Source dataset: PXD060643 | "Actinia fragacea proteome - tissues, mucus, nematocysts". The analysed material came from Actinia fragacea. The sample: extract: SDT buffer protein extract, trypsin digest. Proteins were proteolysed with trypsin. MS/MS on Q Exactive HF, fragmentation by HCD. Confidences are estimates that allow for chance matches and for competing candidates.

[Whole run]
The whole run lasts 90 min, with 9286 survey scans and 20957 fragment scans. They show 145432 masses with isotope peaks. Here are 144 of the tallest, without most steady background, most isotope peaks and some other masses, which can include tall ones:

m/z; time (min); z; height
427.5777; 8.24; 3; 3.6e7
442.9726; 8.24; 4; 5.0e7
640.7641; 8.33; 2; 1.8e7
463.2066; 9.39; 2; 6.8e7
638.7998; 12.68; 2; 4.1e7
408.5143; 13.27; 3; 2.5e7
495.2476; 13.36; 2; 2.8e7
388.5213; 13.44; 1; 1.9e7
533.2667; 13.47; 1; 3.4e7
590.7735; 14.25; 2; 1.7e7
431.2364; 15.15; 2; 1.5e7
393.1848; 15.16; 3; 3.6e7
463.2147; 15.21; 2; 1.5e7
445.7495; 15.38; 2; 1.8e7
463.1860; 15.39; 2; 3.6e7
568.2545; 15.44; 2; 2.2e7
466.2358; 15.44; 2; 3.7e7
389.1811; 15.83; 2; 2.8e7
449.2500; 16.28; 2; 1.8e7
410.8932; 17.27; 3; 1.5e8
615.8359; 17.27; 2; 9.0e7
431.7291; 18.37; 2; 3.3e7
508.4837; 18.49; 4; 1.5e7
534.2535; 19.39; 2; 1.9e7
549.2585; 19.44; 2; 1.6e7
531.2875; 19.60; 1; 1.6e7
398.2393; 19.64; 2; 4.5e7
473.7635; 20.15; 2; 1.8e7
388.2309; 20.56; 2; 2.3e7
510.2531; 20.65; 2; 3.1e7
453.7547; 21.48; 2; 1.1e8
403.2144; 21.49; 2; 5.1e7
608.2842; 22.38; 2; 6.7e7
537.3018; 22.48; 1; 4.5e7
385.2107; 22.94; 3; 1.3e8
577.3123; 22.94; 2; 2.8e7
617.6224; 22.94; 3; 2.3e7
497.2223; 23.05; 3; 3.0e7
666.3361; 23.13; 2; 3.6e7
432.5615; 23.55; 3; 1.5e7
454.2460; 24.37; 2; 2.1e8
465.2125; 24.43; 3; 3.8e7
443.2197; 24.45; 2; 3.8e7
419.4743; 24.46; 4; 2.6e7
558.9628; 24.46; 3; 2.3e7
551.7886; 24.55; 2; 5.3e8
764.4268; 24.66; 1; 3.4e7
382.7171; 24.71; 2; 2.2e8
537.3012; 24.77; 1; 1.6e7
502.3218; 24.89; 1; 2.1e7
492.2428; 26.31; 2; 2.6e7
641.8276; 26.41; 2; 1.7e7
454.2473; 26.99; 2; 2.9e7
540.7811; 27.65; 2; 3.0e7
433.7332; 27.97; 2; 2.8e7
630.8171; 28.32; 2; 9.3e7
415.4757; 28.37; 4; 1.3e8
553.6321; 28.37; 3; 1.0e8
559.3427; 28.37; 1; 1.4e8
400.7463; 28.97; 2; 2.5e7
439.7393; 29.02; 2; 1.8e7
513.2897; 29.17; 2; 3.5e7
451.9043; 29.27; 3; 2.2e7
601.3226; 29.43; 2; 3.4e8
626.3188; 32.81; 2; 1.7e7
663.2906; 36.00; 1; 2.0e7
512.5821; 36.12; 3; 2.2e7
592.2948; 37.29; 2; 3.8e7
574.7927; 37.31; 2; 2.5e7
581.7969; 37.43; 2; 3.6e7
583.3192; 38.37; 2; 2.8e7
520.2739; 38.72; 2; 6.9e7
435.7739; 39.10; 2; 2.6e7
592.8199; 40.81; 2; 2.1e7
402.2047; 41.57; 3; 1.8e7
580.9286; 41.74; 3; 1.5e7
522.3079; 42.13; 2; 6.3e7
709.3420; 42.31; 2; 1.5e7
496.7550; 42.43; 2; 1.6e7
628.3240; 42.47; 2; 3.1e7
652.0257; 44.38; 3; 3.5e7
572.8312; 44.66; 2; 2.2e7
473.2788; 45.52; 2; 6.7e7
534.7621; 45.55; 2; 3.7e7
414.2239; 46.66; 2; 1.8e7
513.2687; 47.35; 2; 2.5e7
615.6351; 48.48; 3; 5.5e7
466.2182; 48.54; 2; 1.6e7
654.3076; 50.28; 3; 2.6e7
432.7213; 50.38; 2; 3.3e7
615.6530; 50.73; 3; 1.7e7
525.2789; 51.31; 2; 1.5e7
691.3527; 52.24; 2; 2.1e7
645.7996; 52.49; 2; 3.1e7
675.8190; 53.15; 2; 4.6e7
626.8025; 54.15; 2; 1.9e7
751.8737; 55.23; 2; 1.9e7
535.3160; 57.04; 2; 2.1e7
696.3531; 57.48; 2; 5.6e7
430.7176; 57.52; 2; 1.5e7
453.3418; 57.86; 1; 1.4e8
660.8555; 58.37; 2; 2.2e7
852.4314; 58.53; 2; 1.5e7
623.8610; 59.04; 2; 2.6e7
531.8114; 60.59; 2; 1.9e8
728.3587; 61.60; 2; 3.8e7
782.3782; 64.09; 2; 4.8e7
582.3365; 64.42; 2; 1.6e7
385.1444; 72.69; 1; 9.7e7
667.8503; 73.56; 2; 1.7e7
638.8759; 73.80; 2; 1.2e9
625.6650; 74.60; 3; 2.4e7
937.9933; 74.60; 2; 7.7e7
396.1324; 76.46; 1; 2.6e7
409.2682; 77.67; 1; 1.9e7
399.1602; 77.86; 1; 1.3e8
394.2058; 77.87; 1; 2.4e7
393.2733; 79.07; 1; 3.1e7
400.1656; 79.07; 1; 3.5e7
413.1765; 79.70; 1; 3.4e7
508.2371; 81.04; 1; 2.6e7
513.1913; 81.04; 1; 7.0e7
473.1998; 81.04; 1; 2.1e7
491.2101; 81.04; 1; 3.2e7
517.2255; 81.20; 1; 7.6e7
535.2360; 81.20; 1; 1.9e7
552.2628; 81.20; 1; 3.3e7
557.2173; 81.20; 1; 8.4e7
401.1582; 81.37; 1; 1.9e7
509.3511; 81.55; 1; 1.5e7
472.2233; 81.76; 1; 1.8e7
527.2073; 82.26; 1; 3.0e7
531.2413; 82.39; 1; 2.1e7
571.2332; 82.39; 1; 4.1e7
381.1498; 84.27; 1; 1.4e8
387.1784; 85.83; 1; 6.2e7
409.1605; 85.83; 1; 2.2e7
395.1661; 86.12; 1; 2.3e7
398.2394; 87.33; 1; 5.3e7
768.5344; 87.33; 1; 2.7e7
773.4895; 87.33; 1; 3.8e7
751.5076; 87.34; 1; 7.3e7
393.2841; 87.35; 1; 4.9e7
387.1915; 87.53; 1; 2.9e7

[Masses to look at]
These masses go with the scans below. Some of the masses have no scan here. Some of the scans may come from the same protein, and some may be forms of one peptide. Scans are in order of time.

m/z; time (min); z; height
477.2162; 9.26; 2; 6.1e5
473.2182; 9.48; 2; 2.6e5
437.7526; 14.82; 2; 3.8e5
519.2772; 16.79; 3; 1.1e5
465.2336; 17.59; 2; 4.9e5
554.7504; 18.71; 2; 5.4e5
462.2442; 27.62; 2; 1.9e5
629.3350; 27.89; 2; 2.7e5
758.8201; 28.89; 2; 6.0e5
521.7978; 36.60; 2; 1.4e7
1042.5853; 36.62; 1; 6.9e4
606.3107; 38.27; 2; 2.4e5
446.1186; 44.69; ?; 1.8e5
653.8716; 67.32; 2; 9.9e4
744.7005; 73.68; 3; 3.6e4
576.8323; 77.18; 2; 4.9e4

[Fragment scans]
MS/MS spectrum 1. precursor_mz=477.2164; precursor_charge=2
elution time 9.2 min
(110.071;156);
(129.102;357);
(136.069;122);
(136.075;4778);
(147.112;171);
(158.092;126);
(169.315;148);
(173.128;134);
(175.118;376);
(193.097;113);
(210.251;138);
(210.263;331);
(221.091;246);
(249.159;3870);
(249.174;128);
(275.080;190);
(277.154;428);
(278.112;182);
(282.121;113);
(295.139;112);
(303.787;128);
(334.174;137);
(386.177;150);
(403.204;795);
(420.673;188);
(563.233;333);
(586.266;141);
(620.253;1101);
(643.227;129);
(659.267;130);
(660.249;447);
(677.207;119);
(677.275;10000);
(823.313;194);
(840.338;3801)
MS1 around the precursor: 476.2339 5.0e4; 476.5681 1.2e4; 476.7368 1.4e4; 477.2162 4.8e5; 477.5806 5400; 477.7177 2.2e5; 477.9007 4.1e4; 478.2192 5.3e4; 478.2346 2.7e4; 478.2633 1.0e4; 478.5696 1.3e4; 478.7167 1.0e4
Marked peaks: y(1) +R (175.118), y(4) +GGN (403.204), y(5) +C[Carbamidomethyl] (563.233), y(5)++ (282.121), y(6) +G (620.253), y(7) +G (677.275), y(8) +Y (840.338), y(8)++ (420.673), b(2) +IY (277.154), b(3) +G (334.174), y(1)-NH3 (158.092), y(4)-NH3 (386.177), y(7)-NH3 (660.249), y(8)-NH3 (823.313), a(2) (249.159), internal YG-CO (193.097), internal YG (221.091), internal GGC[Carbamidomethyl] (275.080), internal YGG (278.112), imm. Y (136.075)
Likeliest peptide: IYGGC[Carbamidomethyl]GGNR [secure, 99%]

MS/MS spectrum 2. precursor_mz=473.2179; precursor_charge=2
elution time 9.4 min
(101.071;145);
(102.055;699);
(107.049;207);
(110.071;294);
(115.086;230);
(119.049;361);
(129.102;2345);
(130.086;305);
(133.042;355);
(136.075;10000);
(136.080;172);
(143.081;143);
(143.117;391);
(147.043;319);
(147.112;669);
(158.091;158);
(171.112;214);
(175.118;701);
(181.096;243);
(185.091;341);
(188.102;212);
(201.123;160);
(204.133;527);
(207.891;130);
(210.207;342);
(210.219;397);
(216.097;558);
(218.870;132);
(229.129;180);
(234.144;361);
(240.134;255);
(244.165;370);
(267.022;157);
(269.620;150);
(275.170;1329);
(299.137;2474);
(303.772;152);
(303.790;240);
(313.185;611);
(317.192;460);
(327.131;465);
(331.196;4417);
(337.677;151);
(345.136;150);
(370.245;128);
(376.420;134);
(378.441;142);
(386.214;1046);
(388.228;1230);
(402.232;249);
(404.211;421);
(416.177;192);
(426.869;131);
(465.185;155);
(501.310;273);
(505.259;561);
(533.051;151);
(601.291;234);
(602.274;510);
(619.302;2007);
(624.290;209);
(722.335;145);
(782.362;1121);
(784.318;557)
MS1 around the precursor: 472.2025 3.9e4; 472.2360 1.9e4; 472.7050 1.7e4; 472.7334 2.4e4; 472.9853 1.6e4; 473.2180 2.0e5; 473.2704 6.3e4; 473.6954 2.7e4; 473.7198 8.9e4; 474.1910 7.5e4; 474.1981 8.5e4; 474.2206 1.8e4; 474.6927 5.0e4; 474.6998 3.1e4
Marked peaks: y(1) +K (147.112), y(2) +G (204.133), y(3) +A (275.170), y(4) +E (404.211), y(5) +T (505.259), y(6) +N (619.302), y(7) +Y (782.362), b(2) +YY (327.131), y(1)-H2O (129.102), y(1)-NH3 (130.086), y(6)-H2O (601.291), y(6)-NH3 (602.274), a(2) (299.137), internal NT-CO (188.102), internal NT (216.097), internal NTE (345.136), internal NTEA (416.177), imm. E (102.055), imm. Y (136.075)
Likeliest peptide: YYNTEAGK [secure, 99%]

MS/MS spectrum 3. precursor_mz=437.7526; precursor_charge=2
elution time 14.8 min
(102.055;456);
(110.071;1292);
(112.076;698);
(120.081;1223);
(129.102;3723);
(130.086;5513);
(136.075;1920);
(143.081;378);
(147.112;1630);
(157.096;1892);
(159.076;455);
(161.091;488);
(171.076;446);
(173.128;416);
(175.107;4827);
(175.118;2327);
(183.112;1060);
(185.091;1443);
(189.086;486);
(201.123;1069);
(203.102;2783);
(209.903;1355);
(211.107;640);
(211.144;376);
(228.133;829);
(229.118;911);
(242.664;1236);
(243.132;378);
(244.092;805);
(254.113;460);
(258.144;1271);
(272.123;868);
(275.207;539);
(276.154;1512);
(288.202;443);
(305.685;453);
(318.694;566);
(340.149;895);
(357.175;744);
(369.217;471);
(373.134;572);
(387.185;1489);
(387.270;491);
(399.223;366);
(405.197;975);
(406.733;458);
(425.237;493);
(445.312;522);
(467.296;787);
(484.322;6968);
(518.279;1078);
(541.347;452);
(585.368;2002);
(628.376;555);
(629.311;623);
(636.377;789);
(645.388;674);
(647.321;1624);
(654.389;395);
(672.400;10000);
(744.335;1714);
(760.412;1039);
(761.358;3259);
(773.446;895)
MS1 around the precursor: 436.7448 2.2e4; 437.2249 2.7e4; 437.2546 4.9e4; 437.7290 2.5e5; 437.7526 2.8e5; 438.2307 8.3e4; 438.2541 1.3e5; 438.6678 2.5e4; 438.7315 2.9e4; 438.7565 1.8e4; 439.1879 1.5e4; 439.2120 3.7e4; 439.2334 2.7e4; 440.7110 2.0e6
Marked peaks: y(1) +R (175.118), y(3) +IV (387.270), y(4) +P (484.322), y(4)++ (242.664), y(5) +T (585.368), y(6) +S (672.400), y(7) +T (773.446), b(2) +TT (203.102), y(4)-NH3 (467.296), y(6)-H2O (654.389), b(2)-H2O (185.091), b(3)-H2O (272.123), a(2) (175.107), internal TS-CO (161.091), internal TS-H2O (171.076), internal TS (189.086), internal PI (211.144), internal TSTP (387.185), internal STPI (399.223)
Likeliest peptide: TTSTPIVR [secure, 99%]

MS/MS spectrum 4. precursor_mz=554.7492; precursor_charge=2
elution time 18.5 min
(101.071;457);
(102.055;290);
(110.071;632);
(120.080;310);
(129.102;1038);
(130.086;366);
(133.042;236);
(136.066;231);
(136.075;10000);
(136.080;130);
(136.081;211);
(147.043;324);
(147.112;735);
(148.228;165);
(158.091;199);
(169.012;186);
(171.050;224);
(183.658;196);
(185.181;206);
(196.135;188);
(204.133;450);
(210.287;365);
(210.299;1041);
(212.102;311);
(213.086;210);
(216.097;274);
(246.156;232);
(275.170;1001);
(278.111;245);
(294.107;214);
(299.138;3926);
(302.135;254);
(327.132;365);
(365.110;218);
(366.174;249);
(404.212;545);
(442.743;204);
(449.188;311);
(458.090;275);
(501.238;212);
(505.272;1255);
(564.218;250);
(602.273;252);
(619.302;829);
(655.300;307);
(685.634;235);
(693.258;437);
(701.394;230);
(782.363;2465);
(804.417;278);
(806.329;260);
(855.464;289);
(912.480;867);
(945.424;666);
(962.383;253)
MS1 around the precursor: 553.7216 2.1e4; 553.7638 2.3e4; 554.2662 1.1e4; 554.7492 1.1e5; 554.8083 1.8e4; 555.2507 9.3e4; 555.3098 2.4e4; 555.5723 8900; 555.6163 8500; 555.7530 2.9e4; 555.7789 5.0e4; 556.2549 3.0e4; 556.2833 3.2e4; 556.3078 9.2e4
Relative to scan 2, this peptide measures about 163.06 Da heavier. The peaks in common include that scan's b(2), y(1), y(2), y(3), y(4), y(6) and y(7).
Marked peaks: y(1) +K (147.112), y(2) +G (204.133), y(3) +A (275.170), y(4) +E (404.212), y(6) +NT (619.302), y(7) +Y (782.363), y(8) +Y (945.424), b(2) +YY (327.132), b(8) (962.383), y(1)-H2O (129.102), y(1)-NH3 (130.086), y(6)-NH3 (602.273), a(2) (299.138), internal NT (216.097), internal YN (278.111), internal TEA (302.135), imm. E (102.055), imm. Y (136.075)
Likeliest peptide: YYYNTEAGK [secure, 99%]

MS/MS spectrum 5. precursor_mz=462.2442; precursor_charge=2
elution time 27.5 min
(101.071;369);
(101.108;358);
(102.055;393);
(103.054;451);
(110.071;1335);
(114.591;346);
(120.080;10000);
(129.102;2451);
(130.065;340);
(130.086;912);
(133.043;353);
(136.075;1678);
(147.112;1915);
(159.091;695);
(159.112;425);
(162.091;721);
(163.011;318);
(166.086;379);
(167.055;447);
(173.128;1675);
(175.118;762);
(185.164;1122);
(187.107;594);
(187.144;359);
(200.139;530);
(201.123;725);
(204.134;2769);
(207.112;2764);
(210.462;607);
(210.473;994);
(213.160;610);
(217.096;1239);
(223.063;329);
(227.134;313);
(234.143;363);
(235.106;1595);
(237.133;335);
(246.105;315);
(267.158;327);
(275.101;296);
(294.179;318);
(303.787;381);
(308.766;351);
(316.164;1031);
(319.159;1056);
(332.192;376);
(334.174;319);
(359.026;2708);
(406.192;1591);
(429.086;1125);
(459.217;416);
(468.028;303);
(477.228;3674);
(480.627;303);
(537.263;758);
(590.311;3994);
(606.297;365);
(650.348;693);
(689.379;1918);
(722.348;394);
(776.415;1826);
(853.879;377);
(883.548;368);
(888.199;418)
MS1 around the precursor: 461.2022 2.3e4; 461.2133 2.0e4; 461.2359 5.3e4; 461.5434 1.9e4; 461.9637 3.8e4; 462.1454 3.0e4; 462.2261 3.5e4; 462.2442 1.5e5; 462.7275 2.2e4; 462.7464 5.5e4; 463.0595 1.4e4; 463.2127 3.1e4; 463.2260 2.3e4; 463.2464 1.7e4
Marked peaks: y(1) +K (147.112), y(2) +G (204.134), y(3) +D (319.159), y(4) +S (406.192), y(5) +A (477.228), y(6) +I (590.311), y(7) +V (689.379), y(8) +S (776.415), b(2) +FS (235.106), b(3) +V (334.174), y(1)-H2O (129.102), y(1)-NH3 (130.086), y(2)-NH3 (187.107), y(5)-H2O (459.217), b(2)-H2O (217.096), b(3)-H2O (316.164), a(2) (207.112), internal VI-CO (185.164), internal VI (213.160), imm. K (101.108), imm. F (120.080)
Likeliest peptide: FSVIASDGK [secure, 99%]

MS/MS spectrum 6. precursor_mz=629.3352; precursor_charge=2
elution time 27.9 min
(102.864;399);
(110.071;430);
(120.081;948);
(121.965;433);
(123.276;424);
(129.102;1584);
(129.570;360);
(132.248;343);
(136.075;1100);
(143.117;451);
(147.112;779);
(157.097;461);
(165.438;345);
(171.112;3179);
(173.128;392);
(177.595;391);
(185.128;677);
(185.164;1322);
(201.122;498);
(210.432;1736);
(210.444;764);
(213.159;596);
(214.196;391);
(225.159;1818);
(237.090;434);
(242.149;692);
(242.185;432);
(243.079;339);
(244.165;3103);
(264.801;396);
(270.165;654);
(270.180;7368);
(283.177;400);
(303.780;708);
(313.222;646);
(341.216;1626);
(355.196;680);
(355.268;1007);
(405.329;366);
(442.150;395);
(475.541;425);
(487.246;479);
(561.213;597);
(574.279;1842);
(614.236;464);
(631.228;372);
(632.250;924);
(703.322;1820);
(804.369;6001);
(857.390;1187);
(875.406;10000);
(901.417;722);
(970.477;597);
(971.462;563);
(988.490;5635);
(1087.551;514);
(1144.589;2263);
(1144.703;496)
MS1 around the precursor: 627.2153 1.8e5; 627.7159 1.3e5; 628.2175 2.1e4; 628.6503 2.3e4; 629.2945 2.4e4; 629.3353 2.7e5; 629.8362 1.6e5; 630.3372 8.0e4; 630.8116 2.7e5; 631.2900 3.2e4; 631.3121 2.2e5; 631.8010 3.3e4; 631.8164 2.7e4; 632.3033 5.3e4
Marked peaks: y(1) +K (147.112), y(2) +P (244.165), y(4) +NE (487.246), y(5) +S (574.279), y(6) +E (703.322), y(7) +T (804.369), y(8) +A (875.406), y(9) +L (988.490), y(10) +V (1087.551), y(11) +G (1144.589), b(2) +IG (171.112), b(3) +V (270.180), y(1)-H2O (129.102), y(3)-H2O (355.196), y(8)-H2O (857.390), y(9)-H2O (970.477), y(9)-NH3 (971.462), a(2) (143.117), a(3) (242.185), internal GV (157.097), internal LA (185.128), internal VL-CO (185.164), internal VL (213.159), internal GVLA (341.216)
Likeliest peptide: IGVLATESNEPK [secure, 99%]

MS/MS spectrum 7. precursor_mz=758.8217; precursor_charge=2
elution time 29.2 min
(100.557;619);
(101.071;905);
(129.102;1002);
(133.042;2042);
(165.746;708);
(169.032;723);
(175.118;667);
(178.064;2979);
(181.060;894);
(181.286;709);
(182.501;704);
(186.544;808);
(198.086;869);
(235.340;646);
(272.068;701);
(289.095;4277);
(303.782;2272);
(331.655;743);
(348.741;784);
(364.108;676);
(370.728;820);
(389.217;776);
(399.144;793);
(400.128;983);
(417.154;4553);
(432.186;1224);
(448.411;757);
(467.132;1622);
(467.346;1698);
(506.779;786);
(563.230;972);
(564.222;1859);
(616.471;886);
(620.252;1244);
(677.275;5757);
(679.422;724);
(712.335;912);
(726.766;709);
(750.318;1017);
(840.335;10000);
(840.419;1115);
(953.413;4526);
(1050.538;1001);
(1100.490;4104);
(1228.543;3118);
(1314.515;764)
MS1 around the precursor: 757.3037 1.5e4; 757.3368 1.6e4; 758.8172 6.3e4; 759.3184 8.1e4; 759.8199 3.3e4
Compared with scan 1, the neutral mass is about 563.21 Da heavier. The peaks in common include that scan's y(1), y(5), y(6), y(7) and y(8).
Marked peaks: y(1) +R (175.118), y(5) (563.230), y(6) +G (620.252), y(7) +G (677.275), y(8) +Y (840.335), y(9) +I (953.413), y(10) +F (1100.490), y(11) +Q (1228.543), b(2) +C[Carbamidomethyl]Q (289.095), b(3) +Q (417.154), b(4) +F (564.222), b(2)-NH3 (272.068), b(3)-H2O (399.144), b(3)-NH3 (400.128), a(1) (133.042), p-NH3++ (750.318), internal QFI (389.217), imm. Q (101.071)
Likeliest peptide: C[Carbamidomethyl]QQFIYGGC[Carbamidomethyl]GGNR [secure, 99%]

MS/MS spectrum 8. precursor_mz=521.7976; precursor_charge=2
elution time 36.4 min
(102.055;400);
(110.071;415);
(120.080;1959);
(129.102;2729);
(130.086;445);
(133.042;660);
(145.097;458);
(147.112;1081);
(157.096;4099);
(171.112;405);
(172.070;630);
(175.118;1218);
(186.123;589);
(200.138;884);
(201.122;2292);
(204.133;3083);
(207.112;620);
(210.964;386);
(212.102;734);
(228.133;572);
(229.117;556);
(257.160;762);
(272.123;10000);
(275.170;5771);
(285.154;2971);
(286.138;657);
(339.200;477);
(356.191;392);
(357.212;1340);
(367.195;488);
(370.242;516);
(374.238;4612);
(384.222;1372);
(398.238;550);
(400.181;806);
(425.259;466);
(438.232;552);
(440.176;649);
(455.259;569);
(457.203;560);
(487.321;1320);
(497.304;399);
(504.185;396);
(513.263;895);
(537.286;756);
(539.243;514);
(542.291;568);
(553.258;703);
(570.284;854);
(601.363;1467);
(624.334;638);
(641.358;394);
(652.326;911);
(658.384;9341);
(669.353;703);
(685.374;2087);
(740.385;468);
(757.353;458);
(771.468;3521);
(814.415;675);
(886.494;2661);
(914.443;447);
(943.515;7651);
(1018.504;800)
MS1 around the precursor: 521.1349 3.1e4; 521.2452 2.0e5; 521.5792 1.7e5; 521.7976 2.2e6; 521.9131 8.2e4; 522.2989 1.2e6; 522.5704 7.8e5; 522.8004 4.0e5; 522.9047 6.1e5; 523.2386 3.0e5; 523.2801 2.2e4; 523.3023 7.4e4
Marked peaks: y(1) +K (147.112), y(2) +G (204.133), y(3) +A (275.170), y(4) +V (374.238), y(5) +I (487.321), y(6) +N (601.363), y(7) +G (658.384), y(8) +L (771.468), y(9) +D (886.494), y(10) +G (943.515), b(2) +VG (157.096), b(3) +D (272.123), b(7) (669.353), y(1)-NH3 (130.086), y(2)-H2O (186.123), y(3)-H2O (257.160), y(4)-NH3 (357.212), y(7)-NH3 (641.358), b(4)-H2O (367.195), b(6)-NH3 (539.243), b(7)-NH3 (652.326), a(2) (129.102), internal LG (171.112), internal GN (172.070), internal NI-CO (200.138), internal DL-CO (201.122), internal NI (228.133), internal DL (229.117), internal LGN (285.154), internal GDL (286.138), internal GNIV (384.222), internal LGNI (398.238), internal DLGN (400.181)
Likeliest peptide: VGDLGNIVAGK [secure, 99%]

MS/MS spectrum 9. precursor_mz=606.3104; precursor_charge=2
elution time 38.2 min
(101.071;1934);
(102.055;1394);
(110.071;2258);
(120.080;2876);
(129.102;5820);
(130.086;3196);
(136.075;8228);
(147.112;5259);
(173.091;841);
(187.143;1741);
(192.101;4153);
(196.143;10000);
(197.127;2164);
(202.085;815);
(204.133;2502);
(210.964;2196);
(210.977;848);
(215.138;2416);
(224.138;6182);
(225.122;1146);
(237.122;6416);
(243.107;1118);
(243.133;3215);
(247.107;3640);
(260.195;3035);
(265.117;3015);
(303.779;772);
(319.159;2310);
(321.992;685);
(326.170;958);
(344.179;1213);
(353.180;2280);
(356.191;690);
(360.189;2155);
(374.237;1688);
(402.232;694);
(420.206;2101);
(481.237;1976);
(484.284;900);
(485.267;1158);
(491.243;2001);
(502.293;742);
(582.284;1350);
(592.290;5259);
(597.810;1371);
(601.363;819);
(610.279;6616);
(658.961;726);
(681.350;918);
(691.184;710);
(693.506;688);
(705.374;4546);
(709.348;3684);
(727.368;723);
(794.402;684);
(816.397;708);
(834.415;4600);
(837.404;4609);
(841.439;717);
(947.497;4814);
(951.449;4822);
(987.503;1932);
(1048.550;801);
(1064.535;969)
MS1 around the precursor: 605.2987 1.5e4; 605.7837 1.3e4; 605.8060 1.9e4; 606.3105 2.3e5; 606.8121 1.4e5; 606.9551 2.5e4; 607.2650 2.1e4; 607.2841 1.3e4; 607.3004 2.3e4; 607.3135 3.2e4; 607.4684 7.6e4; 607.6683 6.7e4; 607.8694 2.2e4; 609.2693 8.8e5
Marked peaks: y(1) +K (147.112), y(2) +G (204.133), y(3) +D (319.159), y(4) +T (420.206), y(5) +A (491.243), y(6) +T (592.290), y(7) +I (705.374), y(8) +E (834.415), y(9) +L (947.497), y(10) +T (1048.550), b(2) +YT (265.117), y(1)-H2O (129.102), y(1)-NH3 (130.086), b(2)-H2O (247.107), b(3)-H2O (360.189), a(2) (237.122), internal TLE-H2O (326.170), internal TLE (344.179), imm. E (102.055), imm. Y (136.075)
Likeliest peptide: YTLEITATDGK [secure, 99%]

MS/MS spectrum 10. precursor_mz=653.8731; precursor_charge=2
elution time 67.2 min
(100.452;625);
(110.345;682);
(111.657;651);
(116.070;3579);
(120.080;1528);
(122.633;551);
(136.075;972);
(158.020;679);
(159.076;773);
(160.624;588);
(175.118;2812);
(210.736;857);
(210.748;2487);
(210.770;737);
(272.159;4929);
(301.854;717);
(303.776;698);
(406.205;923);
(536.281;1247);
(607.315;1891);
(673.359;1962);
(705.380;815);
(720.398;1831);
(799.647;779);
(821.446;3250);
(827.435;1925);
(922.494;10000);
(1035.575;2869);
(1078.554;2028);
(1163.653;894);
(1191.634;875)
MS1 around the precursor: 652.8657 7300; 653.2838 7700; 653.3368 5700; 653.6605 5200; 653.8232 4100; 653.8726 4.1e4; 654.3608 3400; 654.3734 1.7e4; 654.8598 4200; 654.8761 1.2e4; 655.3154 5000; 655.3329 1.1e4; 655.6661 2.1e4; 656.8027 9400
Marked peaks: y(1) +R (175.118), y(4) +VFD (536.281), y(5) +A (607.315), y(6) +L (720.398), y(7) +T (821.446), y(8) +T (922.494), y(9) +I (1035.575), b(2) +TG (159.076), b(3) +L (272.159), imm. F (120.080)
Likeliest peptide: TGLITTLAVFDR [secure, 99%]

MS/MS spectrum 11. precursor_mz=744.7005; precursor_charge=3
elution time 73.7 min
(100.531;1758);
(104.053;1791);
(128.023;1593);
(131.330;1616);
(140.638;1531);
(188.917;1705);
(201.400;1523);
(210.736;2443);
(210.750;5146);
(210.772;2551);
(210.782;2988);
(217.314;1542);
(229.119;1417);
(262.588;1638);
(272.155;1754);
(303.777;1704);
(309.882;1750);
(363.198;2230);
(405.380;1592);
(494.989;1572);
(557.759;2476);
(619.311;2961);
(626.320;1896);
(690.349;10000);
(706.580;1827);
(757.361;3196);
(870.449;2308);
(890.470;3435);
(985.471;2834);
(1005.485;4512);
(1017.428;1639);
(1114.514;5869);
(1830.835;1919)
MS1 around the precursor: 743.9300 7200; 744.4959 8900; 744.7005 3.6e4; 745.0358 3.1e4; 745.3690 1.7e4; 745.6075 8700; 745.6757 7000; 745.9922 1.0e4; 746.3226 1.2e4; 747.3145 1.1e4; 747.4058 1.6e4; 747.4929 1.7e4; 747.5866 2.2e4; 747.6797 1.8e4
Marked peaks: y(3) +STR (363.198), y(5) +QQ (619.311), y(6) +A (690.349), y(8) +SI (890.470), y(9) +D (1005.485), b(6) (626.320), b(7) +M (757.361), b(8) +L (870.449), b(9) +D (985.471), b(10) +E (1114.514), b(10)++ (557.759), imm. M (104.053)
Likeliest peptide: RPSVDAMLDELDSIAQQSTR [secure, 99%]

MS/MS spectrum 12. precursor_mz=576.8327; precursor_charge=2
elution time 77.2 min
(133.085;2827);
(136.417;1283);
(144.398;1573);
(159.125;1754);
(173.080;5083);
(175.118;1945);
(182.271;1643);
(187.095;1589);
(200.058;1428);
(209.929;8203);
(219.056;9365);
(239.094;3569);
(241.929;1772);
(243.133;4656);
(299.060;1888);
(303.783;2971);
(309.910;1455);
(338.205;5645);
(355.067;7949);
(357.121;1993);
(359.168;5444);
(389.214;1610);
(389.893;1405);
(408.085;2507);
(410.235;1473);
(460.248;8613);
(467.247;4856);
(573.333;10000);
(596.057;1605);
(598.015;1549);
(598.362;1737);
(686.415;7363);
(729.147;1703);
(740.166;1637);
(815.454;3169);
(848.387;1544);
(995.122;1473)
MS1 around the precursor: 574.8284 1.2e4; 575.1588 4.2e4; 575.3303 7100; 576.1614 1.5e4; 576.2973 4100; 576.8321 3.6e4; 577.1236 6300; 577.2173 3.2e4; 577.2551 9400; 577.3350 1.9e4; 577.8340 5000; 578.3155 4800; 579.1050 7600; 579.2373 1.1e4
Marked peaks: y(1) +R (175.118), y(3) +VD (389.214), y(4) +A (460.248), y(5) +L (573.333), y(6) +L (686.415), y(7) +E (815.454), b(3) +[Gln->pyro-Glu]-QLL (338.205), b(4) +E (467.247)
Likeliest peptide: [Gln->pyro-Glu]-QLLELLAVDR [secure, 99%]

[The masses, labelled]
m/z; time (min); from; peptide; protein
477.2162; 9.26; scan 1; IYGGC[Carbamidomethyl]GGNR; Actinia tenebrosa protease inhibitors (A0A6P8HC43)
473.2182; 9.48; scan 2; YYNTEAGK; Actinia tenebrosa protease inhibitors (A0A6P8HC43)
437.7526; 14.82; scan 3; TTSTPIVR; Protocadherin-like protein (A0A6P8IZC5)
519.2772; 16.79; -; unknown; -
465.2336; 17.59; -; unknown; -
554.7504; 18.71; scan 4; YYYNTEAGK; Actinia tenebrosa protease inhibitors (A0A6P8HC43)
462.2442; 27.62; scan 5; FSVIASDGK; Protocadherin-like protein (A0A6P8IZC5)
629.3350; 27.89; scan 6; IGVLATESNEPK; Protocadherin-like protein (A0A6P8IZC5)
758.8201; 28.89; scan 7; C[Carbamidomethyl]QQFIYGGC[Carbamidomethyl]GGNR; Actinia tenebrosa protease inhibitors (A0A6P8HC43)
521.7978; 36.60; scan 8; VGDLGNIVAGK; Superoxide dismutase [Cu-Zn] (A0A6P8IYQ1)
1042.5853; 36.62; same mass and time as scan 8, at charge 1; VGDLGNIVAGK; Superoxide dismutase [Cu-Zn] (A0A6P8IYQ1)
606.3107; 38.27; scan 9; YTLEITATDGK; Protocadherin-like protein (A0A6P8IZC5)
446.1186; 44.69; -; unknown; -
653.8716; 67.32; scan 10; TGLITTLAVFDR; Protocadherin-like protein (A0A6P8IZC5)
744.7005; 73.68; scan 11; RPSVDAMLDELDSIAQQSTR; Paxillin-like isoform X1 (A0A6P8J055)
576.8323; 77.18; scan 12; [Gln->pyro-Glu]-QLLELLAVDR; Protocadherin-like protein (A0A6P8IZC5)

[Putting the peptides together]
- Scans 1, 2, 4 and 7: 4 peptides of Actinia tenebrosa protease inhibitors (A0A6P8HC43, Actinia tenebrosa). These scans cover residues 120-128, 177-185 and 256-268 of its 285 residues.
- Scans 3, 5, 6, 9, 10 and 12: 6 peptides of Protocadherin-like protein (LOC116305383, A0A6P8IZC5, Actinia tenebrosa). These scans cover residues 199-206, 898-907, 2724-2734, 2833-2841, 2918-2929 and 3264-3275 of its 4373 residues.